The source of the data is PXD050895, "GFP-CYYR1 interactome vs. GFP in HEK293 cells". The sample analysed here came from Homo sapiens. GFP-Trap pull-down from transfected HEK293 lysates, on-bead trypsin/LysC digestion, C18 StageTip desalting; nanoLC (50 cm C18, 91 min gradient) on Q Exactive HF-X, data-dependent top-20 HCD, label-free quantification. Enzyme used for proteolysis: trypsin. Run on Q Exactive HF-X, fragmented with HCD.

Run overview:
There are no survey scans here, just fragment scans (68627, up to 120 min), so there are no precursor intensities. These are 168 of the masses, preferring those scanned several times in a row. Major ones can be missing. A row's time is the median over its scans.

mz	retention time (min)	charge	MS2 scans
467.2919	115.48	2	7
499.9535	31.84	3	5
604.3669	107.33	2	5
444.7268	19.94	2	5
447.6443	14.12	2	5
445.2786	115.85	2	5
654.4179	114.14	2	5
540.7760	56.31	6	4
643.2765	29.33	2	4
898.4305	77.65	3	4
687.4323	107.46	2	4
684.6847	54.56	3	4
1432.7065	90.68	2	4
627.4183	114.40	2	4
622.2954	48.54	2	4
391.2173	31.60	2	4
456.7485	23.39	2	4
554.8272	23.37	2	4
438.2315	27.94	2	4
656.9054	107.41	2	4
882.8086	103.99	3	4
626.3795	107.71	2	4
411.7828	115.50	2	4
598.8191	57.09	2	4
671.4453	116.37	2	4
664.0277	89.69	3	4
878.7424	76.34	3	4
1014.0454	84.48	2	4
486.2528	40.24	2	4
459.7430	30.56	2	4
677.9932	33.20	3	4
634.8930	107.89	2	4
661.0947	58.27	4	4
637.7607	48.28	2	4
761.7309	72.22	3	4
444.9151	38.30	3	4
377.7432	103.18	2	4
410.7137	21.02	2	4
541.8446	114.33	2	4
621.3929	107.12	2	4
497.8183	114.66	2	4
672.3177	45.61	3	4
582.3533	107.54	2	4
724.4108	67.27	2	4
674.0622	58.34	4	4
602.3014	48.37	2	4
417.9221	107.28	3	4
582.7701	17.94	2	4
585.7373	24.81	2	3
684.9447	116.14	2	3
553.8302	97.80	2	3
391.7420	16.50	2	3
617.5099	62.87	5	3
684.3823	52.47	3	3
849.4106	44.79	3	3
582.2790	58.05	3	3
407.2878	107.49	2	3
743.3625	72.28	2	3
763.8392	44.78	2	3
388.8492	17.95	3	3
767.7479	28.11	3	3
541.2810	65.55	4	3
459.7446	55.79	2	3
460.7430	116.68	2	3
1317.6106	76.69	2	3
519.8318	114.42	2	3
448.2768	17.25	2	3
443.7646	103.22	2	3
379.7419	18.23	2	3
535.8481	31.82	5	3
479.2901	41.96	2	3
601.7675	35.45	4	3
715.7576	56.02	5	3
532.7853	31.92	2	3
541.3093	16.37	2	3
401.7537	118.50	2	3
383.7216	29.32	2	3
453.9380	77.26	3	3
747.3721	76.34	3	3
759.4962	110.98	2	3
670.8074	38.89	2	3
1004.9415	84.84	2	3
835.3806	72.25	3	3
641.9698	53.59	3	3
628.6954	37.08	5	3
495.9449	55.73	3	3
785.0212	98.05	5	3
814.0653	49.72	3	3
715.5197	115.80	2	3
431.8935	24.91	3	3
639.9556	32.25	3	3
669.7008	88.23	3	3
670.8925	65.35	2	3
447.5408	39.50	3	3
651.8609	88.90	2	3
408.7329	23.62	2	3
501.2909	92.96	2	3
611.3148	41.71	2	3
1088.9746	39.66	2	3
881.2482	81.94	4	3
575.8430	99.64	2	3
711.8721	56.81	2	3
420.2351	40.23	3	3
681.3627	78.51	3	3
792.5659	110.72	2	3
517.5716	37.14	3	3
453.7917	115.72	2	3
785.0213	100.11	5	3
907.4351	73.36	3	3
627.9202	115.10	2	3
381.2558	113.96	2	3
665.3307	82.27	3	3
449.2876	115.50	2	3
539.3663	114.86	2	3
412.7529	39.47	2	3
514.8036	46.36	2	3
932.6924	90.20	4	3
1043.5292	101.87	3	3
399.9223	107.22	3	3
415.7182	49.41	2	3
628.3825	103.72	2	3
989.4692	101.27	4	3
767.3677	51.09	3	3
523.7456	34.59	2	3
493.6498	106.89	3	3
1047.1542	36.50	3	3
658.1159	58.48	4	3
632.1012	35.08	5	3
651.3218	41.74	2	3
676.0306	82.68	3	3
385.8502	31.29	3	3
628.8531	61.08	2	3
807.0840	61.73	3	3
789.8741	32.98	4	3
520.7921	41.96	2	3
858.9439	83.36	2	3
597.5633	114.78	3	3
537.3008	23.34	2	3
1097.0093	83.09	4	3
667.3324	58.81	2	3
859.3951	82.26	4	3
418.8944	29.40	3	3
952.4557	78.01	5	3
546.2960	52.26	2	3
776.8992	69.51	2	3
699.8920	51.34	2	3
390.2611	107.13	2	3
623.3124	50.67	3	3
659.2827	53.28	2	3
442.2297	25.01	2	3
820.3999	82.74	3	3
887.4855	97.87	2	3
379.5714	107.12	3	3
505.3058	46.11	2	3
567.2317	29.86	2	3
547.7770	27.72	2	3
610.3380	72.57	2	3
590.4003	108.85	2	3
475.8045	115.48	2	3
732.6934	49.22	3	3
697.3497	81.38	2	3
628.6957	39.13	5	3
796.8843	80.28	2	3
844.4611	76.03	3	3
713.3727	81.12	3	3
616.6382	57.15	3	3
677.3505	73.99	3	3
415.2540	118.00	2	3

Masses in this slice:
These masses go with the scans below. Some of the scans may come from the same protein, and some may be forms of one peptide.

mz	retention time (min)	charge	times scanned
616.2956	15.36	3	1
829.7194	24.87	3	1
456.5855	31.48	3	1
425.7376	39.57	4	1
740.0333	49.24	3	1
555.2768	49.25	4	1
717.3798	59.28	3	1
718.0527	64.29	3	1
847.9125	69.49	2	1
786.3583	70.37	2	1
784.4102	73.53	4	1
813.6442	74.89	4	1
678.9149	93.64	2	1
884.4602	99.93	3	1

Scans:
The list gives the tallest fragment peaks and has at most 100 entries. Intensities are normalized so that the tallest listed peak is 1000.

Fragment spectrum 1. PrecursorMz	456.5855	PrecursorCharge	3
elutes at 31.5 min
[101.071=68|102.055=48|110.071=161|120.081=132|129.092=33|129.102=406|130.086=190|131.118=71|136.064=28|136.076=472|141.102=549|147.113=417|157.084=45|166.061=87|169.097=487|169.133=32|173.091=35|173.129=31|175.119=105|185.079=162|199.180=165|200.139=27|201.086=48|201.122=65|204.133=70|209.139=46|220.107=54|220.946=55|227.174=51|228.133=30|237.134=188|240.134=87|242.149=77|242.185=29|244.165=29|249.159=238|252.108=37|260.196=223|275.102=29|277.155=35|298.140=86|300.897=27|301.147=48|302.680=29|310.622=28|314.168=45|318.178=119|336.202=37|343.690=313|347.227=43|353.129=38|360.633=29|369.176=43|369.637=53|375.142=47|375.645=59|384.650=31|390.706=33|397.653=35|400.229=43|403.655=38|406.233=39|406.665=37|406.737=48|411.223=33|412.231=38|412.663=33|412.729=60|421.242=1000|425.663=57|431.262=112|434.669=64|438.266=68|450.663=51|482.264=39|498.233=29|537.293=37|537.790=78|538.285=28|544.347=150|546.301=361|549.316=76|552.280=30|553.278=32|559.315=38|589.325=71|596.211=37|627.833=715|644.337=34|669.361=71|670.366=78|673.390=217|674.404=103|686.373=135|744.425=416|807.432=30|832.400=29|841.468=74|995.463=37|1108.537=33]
Best match: IYQRAFGGQSLK
ID confidence: 99%
Alternatives: none close
Source protein: Succinate dehydrogenase [ubiquinone] flavoprotein subunit, mitochondrial (SDHA, P31040)
Peak labels: [(147.11, "y1"), (260.20, "y2"), (347.23, "y3"), (589.33, "y6"), (807.43, "y8"), (482.26, "y9^2+"), (546.30, "y10^2+"), (627.83, "y11^2+"), (277.16, "b2"), (1108.54, "b10"), (129.10, "y1-H2O"), (130.09, "y1-NH3"), (242.19, "y2-H2O"), (537.29, "y10-H2O^2+"), (537.79, "y10-NH3^2+"), (249.16, "a2"), (101.07, "immonium Q"), (120.08, "immonium F"), (136.08, "immonium Y")]

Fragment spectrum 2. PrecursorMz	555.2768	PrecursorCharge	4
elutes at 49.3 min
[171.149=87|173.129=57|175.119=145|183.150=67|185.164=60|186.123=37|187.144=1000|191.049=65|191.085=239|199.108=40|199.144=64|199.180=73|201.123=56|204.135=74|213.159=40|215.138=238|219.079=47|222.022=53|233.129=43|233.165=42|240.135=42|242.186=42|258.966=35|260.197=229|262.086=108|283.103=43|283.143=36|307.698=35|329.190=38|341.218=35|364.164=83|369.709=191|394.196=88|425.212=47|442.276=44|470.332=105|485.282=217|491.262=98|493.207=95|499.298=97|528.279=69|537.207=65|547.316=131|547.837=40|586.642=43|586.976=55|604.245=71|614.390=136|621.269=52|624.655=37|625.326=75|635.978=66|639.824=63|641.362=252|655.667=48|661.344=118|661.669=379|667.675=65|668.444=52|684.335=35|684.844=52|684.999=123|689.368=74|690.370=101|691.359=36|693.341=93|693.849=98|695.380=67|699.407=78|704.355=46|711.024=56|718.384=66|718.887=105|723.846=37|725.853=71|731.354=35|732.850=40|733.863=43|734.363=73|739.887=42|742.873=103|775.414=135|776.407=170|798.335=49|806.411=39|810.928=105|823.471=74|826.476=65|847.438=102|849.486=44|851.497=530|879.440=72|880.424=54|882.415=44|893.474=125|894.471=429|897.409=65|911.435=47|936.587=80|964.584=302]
Best match: SMQNHAAVFRVGSVLQEGCGK
ID confidence: 99%
Alternatives: none close
Source protein: Succinate dehydrogenase [ubiquinone] flavoprotein subunit, mitochondrial (SDHA, P31040)
Peak labels: [(204.14, "y2"), (364.16, "y4"), (493.21, "y5"), (621.27, "y6"), (734.36, "y7"), (690.37, "y13^2+"), (739.89, "y14^2+"), (775.41, "y15^2+"), (810.93, "y16^2+"), (586.64, "y17^3+"), (624.66, "y18^3+"), (711.02, "y20^3+"), (219.08, "b2"), (693.34, "b13^2+"), (742.87, "b14^2+"), (186.12, "y2-H2O"), (604.25, "y6-NH3"), (684.34, "b13-H2O^2+"), (733.86, "b14-H2O^2+"), (191.09, "a2"), (586.98, "y17^3+ 13C"), (693.85, "b13^2+ 13C")]

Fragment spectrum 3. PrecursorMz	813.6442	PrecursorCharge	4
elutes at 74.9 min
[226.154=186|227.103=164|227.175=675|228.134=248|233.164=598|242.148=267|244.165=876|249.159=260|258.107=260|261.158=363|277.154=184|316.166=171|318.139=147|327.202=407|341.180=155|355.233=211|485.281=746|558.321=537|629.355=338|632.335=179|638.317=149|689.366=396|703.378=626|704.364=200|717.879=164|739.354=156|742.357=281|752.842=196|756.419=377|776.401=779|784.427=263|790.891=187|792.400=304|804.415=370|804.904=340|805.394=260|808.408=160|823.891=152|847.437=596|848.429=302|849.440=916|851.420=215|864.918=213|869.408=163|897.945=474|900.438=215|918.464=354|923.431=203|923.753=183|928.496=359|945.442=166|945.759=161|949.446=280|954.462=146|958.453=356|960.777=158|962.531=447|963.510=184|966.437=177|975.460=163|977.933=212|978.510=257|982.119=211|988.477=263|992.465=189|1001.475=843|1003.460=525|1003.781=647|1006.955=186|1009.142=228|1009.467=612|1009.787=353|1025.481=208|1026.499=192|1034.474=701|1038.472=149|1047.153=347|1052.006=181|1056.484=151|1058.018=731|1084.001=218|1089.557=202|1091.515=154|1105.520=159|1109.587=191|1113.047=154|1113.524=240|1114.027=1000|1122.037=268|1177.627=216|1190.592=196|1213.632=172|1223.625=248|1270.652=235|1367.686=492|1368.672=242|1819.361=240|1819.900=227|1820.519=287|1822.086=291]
Best match: ILQEYVEHQVDDAMM(ox)ANAAQKFPFNTPK
ID confidence: 80%
Alternatives: ILQEYVEHQVDDAM(ox)MANAAQKFPFNTPK (10%)
The site of the modification is ambiguous.
Source protein: Asparagine synthetase [glutamine-hydrolyzing] (ASNS, P08243)
Peak labels (best match): [(244.17, "y2"), (703.38, "y6"), (1177.63, "y10"), (790.89, "y14^2+"), (949.45, "y17^2+"), (1006.96, "y18^2+"), (1056.48, "y19^2+"), (923.43, "y24^3+"), (966.44, "y25^3+"), (1009.14, "y26^3+"), (227.18, "b2"), (355.23, "b3"), (945.44, "b16^2+"), (1003.46, "b26^3+"), (226.15, "y2-H2O"), (327.20, "y3-H2O"), (1089.56, "y9-NH3")]

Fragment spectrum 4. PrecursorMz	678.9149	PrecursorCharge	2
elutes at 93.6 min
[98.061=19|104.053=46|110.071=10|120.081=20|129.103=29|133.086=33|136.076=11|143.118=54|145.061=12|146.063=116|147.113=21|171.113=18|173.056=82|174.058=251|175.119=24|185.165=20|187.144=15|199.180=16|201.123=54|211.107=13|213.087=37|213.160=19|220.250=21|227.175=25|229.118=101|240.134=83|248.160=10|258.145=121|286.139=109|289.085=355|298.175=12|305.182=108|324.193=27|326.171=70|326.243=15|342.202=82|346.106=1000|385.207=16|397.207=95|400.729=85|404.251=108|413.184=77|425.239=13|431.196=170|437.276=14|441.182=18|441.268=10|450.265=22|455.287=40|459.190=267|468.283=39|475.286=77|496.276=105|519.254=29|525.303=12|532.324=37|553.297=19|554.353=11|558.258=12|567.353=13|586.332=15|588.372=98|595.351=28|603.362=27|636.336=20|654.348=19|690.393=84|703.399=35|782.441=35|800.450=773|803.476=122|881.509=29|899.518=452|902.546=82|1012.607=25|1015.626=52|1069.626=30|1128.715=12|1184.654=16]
Best match: EVILVLSAPFLR
ID confidence: 90%
Alternatives: none close
Source protein: TBC1 domain family member 4 (TBC1D4, O60343)
Peak labels: [(175.12, "y1"), (532.32, "y4"), (603.36, "y5"), (690.39, "y6"), (803.48, "y7"), (902.55, "y8"), (1015.63, "y9"), (1128.72, "y10"), (229.12, "b2"), (342.20, "b3"), (455.29, "b4"), (554.35, "b5"), (1069.63, "b10"), (586.33, "y5-NH3"), (211.11, "b2-H2O"), (324.19, "b3-H2O"), (437.28, "b4-H2O"), (201.12, "a2"), (120.08, "immonium F")]

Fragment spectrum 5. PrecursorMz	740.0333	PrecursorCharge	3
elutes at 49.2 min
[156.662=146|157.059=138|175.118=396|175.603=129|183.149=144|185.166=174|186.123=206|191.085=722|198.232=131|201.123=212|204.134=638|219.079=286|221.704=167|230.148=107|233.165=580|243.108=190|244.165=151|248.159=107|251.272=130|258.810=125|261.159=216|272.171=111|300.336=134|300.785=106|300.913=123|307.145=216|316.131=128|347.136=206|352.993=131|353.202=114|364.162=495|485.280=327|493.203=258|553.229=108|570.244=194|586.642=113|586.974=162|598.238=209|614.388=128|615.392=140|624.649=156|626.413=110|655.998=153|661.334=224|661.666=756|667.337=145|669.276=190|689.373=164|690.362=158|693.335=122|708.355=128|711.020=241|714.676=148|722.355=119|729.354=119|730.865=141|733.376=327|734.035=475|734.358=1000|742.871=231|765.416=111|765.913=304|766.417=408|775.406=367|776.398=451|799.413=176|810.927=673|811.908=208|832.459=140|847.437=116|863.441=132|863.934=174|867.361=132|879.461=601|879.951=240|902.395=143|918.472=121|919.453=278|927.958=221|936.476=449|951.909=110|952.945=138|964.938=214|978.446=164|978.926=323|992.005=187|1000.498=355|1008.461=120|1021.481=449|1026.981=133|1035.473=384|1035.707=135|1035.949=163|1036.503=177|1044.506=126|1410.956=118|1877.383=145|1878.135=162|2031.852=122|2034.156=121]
Same neutral mass as scan 2, at another charge and at about the same time. The peaks in common include that scan's y4, y5, y7, y13^2+, y15^2+, y16^2+, y18^3+ and y20^3+.
Best match: SMQNHAAVFRVGSVLQEGCGK
ID confidence: 99%
Alternatives: none close
Source protein: Succinate dehydrogenase [ubiquinone] flavoprotein subunit, mitochondrial (SDHA, P31040)
Peak labels: [(204.13, "y2"), (307.15, "y3"), (364.16, "y4"), (493.20, "y5"), (734.36, "y7"), (690.36, "y13^2+"), (775.41, "y15^2+"), (810.93, "y16^2+"), (879.46, "y17^2+"), (936.48, "y18^2+"), (624.65, "y18^3+"), (1000.50, "y19^2+"), (667.34, "y19^3+"), (711.02, "y20^3+"), (219.08, "b2"), (347.14, "b3"), (598.24, "b5"), (669.28, "b6"), (693.34, "b13^2+"), (742.87, "b14^2+"), (799.41, "b15^2+"), (863.44, "b16^2+"), (927.96, "b17^2+"), (1036.50, "b20^2+"), (186.12, "y2-H2O"), (766.42, "y15-H2O^2+"), (992.01, "y19-NH3^2+"), (919.45, "b17-NH3^2+"), (191.09, "a2"), (570.24, "a5"), (734.04, "p-H2O^3+"), (243.11, "internal QN")]

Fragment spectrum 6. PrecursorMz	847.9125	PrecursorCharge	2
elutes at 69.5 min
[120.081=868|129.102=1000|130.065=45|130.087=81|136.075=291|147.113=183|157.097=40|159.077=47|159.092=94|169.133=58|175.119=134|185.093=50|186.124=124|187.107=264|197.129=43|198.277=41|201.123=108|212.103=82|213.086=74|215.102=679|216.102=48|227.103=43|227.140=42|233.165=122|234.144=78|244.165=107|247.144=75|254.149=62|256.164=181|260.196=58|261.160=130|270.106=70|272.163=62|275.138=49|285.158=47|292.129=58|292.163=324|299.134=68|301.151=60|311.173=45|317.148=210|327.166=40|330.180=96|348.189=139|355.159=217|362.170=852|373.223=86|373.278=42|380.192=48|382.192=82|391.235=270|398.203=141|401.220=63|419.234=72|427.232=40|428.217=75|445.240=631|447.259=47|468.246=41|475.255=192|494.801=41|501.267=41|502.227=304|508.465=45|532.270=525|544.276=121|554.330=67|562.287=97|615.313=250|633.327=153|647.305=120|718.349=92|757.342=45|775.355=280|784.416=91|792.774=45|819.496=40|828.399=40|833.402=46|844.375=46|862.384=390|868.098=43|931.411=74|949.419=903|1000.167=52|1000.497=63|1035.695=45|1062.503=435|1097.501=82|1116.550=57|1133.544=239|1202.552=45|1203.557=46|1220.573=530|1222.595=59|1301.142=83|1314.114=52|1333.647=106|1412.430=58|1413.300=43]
Best match: DVFLSAISSGADSPNSK
ID confidence: 99%
Alternatives: none close
Source protein: Tudor domain-containing protein 7 (TDRD7, Q8NHU6)
Peak labels: [(147.11, "y1"), (234.14, "y2"), (348.19, "y3"), (445.24, "y4"), (532.27, "y5"), (647.31, "y6"), (775.36, "y8"), (862.38, "y9"), (949.42, "y10"), (1062.50, "y11"), (1133.54, "y12"), (1220.57, "y13"), (1333.65, "y14"), (215.10, "b2"), (362.17, "b3"), (475.26, "b4"), (562.29, "b5"), (633.33, "b6"), (129.10, "y1-H2O"), (130.09, "y1-NH3"), (330.18, "y3-H2O"), (427.23, "y4-H2O"), (428.22, "y4-NH3"), (757.34, "y8-H2O"), (844.38, "y9-H2O"), (931.41, "y10-H2O"), (1202.55, "y13-H2O"), (1203.56, "y13-NH3"), (544.28, "b5-H2O"), (615.31, "b6-H2O"), (187.11, "a2"), (447.26, "a4"), (157.10, "internal SP-CO"), (159.08, "internal SA"), (185.09, "internal SP"), (201.12, "internal LS"), (212.10, "internal PN"), (233.17, "internal FL-CO"), (247.14, "internal VF"), (254.15, "internal LSA-H2O"), (261.16, "internal FL"), (272.16, "internal LSA"), (299.13, "internal SPN"), (120.08, "immonium F")]

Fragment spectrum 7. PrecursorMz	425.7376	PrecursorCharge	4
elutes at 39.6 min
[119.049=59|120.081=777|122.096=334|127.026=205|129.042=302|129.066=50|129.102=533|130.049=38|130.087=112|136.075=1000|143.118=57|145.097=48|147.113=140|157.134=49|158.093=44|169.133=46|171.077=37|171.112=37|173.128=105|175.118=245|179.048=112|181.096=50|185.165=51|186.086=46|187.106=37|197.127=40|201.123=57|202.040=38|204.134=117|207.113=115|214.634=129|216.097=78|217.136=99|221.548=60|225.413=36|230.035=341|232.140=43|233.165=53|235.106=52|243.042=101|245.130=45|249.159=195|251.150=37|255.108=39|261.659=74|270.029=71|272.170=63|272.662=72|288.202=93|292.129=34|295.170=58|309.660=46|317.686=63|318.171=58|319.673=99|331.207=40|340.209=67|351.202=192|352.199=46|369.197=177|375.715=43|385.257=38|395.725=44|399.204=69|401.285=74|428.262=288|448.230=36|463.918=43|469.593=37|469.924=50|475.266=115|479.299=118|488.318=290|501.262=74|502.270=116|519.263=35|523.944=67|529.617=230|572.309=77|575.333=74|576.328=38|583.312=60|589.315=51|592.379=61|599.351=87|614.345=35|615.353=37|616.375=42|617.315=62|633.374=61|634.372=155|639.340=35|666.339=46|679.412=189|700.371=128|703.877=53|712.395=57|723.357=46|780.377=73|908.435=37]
Relative to scan 1, the neutral mass is about 332.19 Da heavier. Shared peaks include that scan's y1. Moved by the same mass, divided by the ion's charge: that scan's y2 to 592.38 (y5 here), y3 to 679.41 (y6 here), y10^2+ to 712.40 (y13^2+ here).
Best match: IYQRAFGGQSLKFGK
ID confidence: 99%
Alternatives: none close
Source protein: Succinate dehydrogenase [ubiquinone] flavoprotein subunit, mitochondrial (SDHA, P31040)
Peak labels: [(147.11, "y1"), (204.13, "y2"), (351.20, "y3"), (479.30, "y4"), (592.38, "y5"), (679.41, "y6"), (340.21, "y6^2+"), (712.40, "y13^2+"), (475.27, "y13^3+"), (529.62, "y14^3+"), (129.10, "y1-H2O"), (130.09, "y1-NH3"), (187.11, "y2-NH3"), (331.21, "y6-H2O^2+"), (395.73, "y7-NH3^2+"), (703.88, "y13-NH3^2+"), (614.35, "b5-H2O"), (249.16, "a2"), (448.23, "internal YQR"), (519.26, "internal YQRA"), (120.08, "immonium F"), (136.08, "immonium Y")]

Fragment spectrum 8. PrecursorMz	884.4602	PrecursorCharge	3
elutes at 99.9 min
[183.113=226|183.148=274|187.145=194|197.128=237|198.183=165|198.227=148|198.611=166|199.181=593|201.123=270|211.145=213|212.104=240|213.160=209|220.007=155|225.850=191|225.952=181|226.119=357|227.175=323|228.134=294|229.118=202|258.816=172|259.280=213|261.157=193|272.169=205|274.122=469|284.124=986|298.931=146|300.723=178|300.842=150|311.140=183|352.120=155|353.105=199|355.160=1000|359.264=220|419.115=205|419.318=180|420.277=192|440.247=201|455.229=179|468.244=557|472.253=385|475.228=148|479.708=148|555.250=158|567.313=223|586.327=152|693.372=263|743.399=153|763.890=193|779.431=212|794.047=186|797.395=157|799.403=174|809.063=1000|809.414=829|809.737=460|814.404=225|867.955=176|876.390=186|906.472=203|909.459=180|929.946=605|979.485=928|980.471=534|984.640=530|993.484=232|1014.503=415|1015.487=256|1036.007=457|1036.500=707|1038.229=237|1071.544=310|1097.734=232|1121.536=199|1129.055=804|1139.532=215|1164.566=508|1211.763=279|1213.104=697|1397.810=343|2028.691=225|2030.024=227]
Best match: LLPADALVNCDLLLRDLNCNPNNK
ID confidence: 90%
Alternatives: none close
Source protein: TBC1 domain family member 4 (TBC1D4, O60343)
Peak labels: [(261.16, "y2"), (472.25, "y4"), (929.95, "y16^2+"), (979.49, "y17^2+"), (1071.54, "y19^2+"), (1129.06, "y20^2+"), (1164.57, "y21^2+"), (1213.10, "y22^2+"), (227.18, "b2"), (455.23, "y4-NH3"), (199.18, "a2"), (284.12, "internal PAD"), (355.16, "internal PADA"), (468.24, "internal PADAL"), (567.31, "internal PADALV")]

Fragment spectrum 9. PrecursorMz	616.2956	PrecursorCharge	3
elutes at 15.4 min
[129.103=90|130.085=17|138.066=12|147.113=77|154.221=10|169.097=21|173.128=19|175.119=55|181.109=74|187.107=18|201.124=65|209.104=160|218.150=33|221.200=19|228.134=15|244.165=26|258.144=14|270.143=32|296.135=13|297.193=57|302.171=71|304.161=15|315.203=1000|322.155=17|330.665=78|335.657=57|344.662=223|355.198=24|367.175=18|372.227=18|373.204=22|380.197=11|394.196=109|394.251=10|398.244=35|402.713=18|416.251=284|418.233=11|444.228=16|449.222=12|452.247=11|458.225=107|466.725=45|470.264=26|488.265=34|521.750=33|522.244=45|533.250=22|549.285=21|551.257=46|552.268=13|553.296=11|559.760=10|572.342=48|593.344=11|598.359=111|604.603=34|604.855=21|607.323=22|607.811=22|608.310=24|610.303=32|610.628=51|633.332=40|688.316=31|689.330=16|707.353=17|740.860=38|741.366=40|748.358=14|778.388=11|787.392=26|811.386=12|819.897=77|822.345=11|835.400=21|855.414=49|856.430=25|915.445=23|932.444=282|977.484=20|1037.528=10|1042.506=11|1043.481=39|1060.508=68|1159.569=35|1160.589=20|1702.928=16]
Best match: HASAPSHVQPSDSEKNR
ID confidence: 99%
Alternatives: none close
Source protein: TBC1 domain family member 4 (TBC1D4, O60343)
Peak labels: [(175.12, "y1"), (633.33, "y5"), (748.36, "y6"), (835.40, "y7"), (932.44, "y8"), (466.73, "y8^2+"), (1060.51, "y9"), (1159.57, "y10"), (740.86, "y13^2+"), (819.90, "y15^2+"), (855.41, "y16^2+"), (209.10, "b2"), (296.14, "b3"), (367.18, "b4"), (551.26, "b6"), (688.32, "b7"), (344.66, "b7^2+"), (787.39, "b8"), (394.20, "b8^2+"), (915.45, "b9"), (458.23, "b9^2+"), (1043.48, "y9-NH3"), (521.75, "y9-H2O^2+"), (522.24, "y9-NH3^2+"), (811.39, "y15-NH3^2+"), (533.25, "b6-H2O"), (335.66, "b7-H2O^2+"), (449.22, "b9-H2O^2+"), (181.11, "a2"), (610.30, "p-H2O^3+"), (610.63, "p-NH3^3+"), (169.10, "internal AP"), (228.13, "internal VQ"), (258.14, "internal EK"), (741.37, "y13^2+ 13C")]

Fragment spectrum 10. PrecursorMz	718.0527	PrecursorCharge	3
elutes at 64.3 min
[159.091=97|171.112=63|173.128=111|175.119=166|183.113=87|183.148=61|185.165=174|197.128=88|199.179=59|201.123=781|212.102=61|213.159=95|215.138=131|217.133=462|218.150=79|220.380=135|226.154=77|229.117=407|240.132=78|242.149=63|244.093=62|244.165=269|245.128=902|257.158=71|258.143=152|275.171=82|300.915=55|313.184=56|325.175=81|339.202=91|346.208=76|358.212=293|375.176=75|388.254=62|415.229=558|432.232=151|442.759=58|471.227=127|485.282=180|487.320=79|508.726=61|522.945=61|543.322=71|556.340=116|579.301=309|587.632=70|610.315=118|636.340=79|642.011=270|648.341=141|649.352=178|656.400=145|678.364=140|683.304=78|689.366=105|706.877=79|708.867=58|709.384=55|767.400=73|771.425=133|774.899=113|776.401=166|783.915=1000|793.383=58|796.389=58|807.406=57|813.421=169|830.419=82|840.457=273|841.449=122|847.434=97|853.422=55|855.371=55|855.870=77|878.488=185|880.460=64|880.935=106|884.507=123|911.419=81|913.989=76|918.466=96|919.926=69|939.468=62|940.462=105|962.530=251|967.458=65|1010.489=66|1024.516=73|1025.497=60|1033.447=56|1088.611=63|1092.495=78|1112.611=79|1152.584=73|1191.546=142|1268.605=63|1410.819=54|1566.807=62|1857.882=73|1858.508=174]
Best match: VEPFLPGHYEVLDLKPNGK
ID confidence: 99%
Alternatives: none close
Source protein: Asparagine synthetase [glutamine-hydrolyzing] (ASNS, P08243)
Peak labels: [(415.23, "y4"), (543.32, "y5"), (656.40, "y6"), (771.43, "y7"), (884.51, "y8"), (442.76, "y8^2+"), (1112.61, "y10"), (706.88, "y12^2+"), (1566.81, "y14"), (783.92, "y14^2+"), (840.46, "y15^2+"), (913.99, "y16^2+"), (962.53, "y17^2+"), (642.01, "y17^3+"), (229.12, "b2"), (774.90, "y14-H2O^2+"), (201.12, "a2"), (358.21, "internal PFL")]

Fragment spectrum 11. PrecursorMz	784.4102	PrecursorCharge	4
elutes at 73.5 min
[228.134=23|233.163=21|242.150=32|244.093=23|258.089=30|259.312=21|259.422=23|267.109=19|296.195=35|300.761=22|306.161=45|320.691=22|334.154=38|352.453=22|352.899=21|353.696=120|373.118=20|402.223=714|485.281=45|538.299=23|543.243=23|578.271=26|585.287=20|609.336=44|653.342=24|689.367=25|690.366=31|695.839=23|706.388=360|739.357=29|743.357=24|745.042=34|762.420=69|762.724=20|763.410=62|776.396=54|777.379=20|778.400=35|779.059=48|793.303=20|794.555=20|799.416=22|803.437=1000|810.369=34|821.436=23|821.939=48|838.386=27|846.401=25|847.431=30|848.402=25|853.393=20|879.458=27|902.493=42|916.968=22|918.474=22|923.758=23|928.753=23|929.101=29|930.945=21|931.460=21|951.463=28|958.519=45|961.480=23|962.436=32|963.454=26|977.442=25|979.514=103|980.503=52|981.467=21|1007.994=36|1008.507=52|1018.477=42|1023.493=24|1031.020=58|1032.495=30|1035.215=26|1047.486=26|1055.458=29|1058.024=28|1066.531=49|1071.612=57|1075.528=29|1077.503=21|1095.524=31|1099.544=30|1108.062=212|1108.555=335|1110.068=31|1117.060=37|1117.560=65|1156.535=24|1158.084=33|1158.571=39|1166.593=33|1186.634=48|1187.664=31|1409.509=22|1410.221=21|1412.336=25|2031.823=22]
Best match: VTLEYRPVIDKTLNEADCATVPPAIRSY
ID confidence: 90%
Alternatives: none close
Source protein: Succinate dehydrogenase [ubiquinone] flavoprotein subunit, mitochondrial (SDHA, P31040)
Peak labels: [(538.30, "y4"), (609.34, "y5"), (706.39, "y6"), (353.70, "y6^2+"), (803.44, "y7"), (402.22, "y7^2+"), (902.49, "y8"), (1032.50, "y19^2+"), (762.42, "b6"), (958.52, "b8"), (1071.61, "b9"), (1186.63, "b10"), (979.51, "b17^2+"), (653.34, "b17^3+"), (1031.02, "b18^2+"), (1066.53, "b19^2+"), (1117.06, "b20^2+"), (745.04, "b20^3+"), (1166.59, "b21^2+"), (689.37, "y6-NH3"), (1023.49, "y19-H2O^2+"), (296.20, "b3-H2O"), (1058.02, "b19-NH3^2+"), (1108.06, "b20-H2O^2+"), (1108.56, "b20-NH3^2+"), (1158.08, "b21-NH3^2+"), (228.13, "internal LN"), (244.09, "internal NE"), (1117.56, "b20^2+ 13C")]

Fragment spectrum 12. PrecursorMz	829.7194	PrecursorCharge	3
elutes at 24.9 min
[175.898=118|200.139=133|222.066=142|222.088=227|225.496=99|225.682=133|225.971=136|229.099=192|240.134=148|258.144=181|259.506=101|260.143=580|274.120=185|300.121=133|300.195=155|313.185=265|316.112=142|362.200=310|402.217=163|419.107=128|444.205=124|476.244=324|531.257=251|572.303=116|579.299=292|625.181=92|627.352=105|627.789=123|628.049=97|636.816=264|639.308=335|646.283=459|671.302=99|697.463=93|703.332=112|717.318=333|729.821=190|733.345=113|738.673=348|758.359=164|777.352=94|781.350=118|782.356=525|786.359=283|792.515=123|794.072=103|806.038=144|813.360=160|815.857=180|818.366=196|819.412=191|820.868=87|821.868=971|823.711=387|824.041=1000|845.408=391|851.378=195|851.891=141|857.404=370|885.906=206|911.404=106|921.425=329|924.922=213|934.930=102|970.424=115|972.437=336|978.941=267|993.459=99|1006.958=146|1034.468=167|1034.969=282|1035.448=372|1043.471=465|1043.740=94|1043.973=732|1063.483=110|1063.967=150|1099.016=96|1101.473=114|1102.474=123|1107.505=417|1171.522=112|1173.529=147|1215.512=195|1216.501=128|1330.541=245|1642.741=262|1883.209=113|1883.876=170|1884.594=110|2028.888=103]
Best match: AAMKEDAKPSKDNEDAFYNSQK
ID confidence: 99%
Alternatives: none close
Source protein: TBC1 domain family member 4 (TBC1D4, O60343)
Peak labels: [(362.20, "y3"), (476.24, "y4"), (639.31, "y5"), (786.36, "y6"), (857.40, "y7"), (972.44, "y8"), (1101.47, "y9"), (1215.51, "y10"), (1330.54, "y11"), (729.82, "y12^2+"), (1642.74, "y14"), (821.87, "y14^2+"), (885.91, "y15^2+"), (921.43, "y16^2+"), (978.94, "y17^2+"), (1043.47, "y18^2+"), (1107.51, "y19^2+"), (738.67, "y19^3+"), (782.36, "y20^3+"), (806.04, "y21^3+"), (274.12, "b3"), (402.22, "b4"), (531.26, "b5"), (646.28, "b6"), (717.32, "b7"), (845.41, "b8"), (579.30, "b11^2+"), (636.82, "b12^2+"), (758.36, "b14^2+"), (815.86, "b15^2+"), (851.38, "b16^2+"), (924.92, "b17^2+"), (1063.48, "b19^2+"), (258.14, "y2-NH3"), (813.36, "y14-NH3^2+"), (970.42, "y17-NH3^2+"), (1034.47, "y18-H2O^2+"), (1034.97, "y18-NH3^2+"), (1099.02, "y19-NH3^2+"), (823.71, "p-H2O^3+"), (824.04, "p-NH3^3+"), (200.14, "internal AK"), (260.14, "internal MK"), (313.19, "internal KPS"), (316.11, "internal EDA"), (444.21, "internal KEDA"), (1043.97, "y18^2+ 13C"), (1102.47, "y9 13C")]

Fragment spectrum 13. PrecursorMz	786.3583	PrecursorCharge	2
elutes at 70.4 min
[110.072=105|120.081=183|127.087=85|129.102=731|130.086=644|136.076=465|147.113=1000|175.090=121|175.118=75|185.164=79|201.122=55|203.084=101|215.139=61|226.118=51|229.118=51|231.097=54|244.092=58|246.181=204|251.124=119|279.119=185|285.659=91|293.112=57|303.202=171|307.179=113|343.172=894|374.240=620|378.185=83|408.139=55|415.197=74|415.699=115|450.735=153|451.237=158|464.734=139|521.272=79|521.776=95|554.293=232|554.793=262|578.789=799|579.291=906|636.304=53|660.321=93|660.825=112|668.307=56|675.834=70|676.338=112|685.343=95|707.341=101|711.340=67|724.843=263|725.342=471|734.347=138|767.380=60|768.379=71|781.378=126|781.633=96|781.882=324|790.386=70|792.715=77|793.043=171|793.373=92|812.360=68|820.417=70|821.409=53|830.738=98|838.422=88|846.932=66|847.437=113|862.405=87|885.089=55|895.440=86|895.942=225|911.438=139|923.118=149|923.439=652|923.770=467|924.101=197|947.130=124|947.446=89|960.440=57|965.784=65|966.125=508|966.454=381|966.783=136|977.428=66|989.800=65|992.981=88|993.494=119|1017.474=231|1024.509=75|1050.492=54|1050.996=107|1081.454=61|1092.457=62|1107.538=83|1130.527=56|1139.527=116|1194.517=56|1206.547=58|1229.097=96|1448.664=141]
Best match: AMTEDGFLAVCSEAK
ID confidence: 99%
Alternatives: none close
Source protein: Asparagine synthetase [glutamine-hydrolyzing] (ASNS, P08243)
Peak labels: [(147.11, "y1"), (636.30, "y6"), (707.34, "y7"), (820.42, "y8"), (1024.51, "y10"), (1139.53, "y11"), (203.08, "b2"), (129.10, "y1-H2O"), (130.09, "y1-NH3"), (201.12, "y2-NH3"), (1017.47, "b10-H2O"), (175.09, "a2"), (120.08, "immonium F")]

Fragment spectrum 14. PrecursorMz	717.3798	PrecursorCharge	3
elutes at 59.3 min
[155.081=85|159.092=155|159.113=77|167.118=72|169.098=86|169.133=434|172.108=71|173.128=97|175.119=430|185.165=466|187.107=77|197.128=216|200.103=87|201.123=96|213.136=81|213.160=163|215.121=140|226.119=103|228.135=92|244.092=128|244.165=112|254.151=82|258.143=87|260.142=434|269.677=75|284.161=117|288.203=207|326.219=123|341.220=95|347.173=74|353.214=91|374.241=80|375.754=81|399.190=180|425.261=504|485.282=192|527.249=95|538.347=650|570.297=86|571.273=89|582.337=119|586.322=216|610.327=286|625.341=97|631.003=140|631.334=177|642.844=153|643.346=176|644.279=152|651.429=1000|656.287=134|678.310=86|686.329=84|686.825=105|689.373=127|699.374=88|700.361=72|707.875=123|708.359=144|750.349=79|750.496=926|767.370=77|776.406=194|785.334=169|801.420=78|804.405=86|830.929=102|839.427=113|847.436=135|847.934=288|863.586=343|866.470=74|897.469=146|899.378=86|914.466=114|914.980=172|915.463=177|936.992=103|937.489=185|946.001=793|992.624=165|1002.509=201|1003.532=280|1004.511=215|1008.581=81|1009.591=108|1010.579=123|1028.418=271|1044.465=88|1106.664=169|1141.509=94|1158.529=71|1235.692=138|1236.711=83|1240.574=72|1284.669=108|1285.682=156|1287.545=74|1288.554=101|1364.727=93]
Best match: MKPVSDQEENELVILHLR
ID confidence: 99%
Alternatives: none close
Source protein: TBC1 domain family member 4 (TBC1D4, O60343)
Peak labels: [(175.12, "y1"), (288.20, "y2"), (425.26, "y3"), (213.14, "y3^2+"), (538.35, "y4"), (269.68, "y4^2+"), (651.43, "y5"), (326.22, "y5^2+"), (750.50, "y6"), (375.75, "y6^2+"), (863.59, "y7"), (992.62, "y8"), (1106.66, "y9"), (1235.69, "y10"), (847.93, "y14^2+"), (897.47, "y15^2+"), (946.00, "y16^2+"), (631.00, "y16^3+"), (260.14, "b2"), (1044.47, "b9"), (1287.55, "b11"), (644.28, "b11^2+"), (750.35, "b13^2+"), (839.43, "y14-NH3^2+"), (936.99, "y16-H2O^2+"), (937.49, "y16-NH3^2+"), (159.11, "internal VS-CO"), (169.10, "internal VS-H2O"), (169.13, "internal PV-CO"), (185.17, "internal LV-CO"), (187.11, "internal VS"), (197.13, "internal PV"), (213.16, "internal LV"), (244.09, "internal DQ"), (284.16, "internal PVS"), (399.19, "internal PVSD"), (527.25, "internal PVSDQ"), (656.29, "internal PVSDQE"), (631.33, "y16^3+ 13C"), (1288.55, "b11 13C")]

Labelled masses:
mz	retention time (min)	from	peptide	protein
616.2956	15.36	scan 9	HASAPSHVQPSDSEKNR	TBC1D4
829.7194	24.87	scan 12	AAMKEDAKPSKDNEDAFYNSQK	TBC1D4
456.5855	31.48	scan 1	IYQRAFGGQSLK	SDHA
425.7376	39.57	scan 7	IYQRAFGGQSLKFGK	SDHA
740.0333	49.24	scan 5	SMQNHAAVFRVGSVLQEGCGK	SDHA
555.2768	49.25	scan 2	SMQNHAAVFRVGSVLQEGCGK	SDHA
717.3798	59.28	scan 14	MKPVSDQEENELVILHLR	TBC1D4
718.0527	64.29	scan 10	VEPFLPGHYEVLDLKPNGK	ASNS
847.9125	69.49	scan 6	DVFLSAISSGADSPNSK	TDRD7
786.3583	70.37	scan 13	AMTEDGFLAVCSEAK	ASNS
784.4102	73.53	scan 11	VTLEYRPVIDKTLNEADCATVPPAIRSY	SDHA
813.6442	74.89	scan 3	ILQEYVEHQVDDAMM(ox)ANAAQKFPFNTPK (site uncertain)	ASNS
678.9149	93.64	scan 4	EVILVLSAPFLR	TBC1D4
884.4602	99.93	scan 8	LLPADALVNCDLLLRDLNCNPNNK	TBC1D4

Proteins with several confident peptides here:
- Scans 1, 2, 5, 7 and 11: 4 peptides of Succinate dehydrogenase [ubiquinone] flavoprotein subunit, mitochondrial (SDHA, P31040). These scans cover residues 168-182, 518-538 and 637-664 of its 664 residues.
- Scans 3, 10 and 13: 3 peptides of Asparagine synthetase [glutamine-hydrolyzing] (ASNS, P08243). These scans cover residues 148-162, 177-195 and 484-511 of its 561 residues.
- Scans 4, 8, 9, 12 and 14: 5 peptides of TBC1 domain family member 4 (TBC1D4, O60343). These scans cover residues 81-92, 180-201, 339-355, 502-519 and 1268-1291 of its 1298 residues.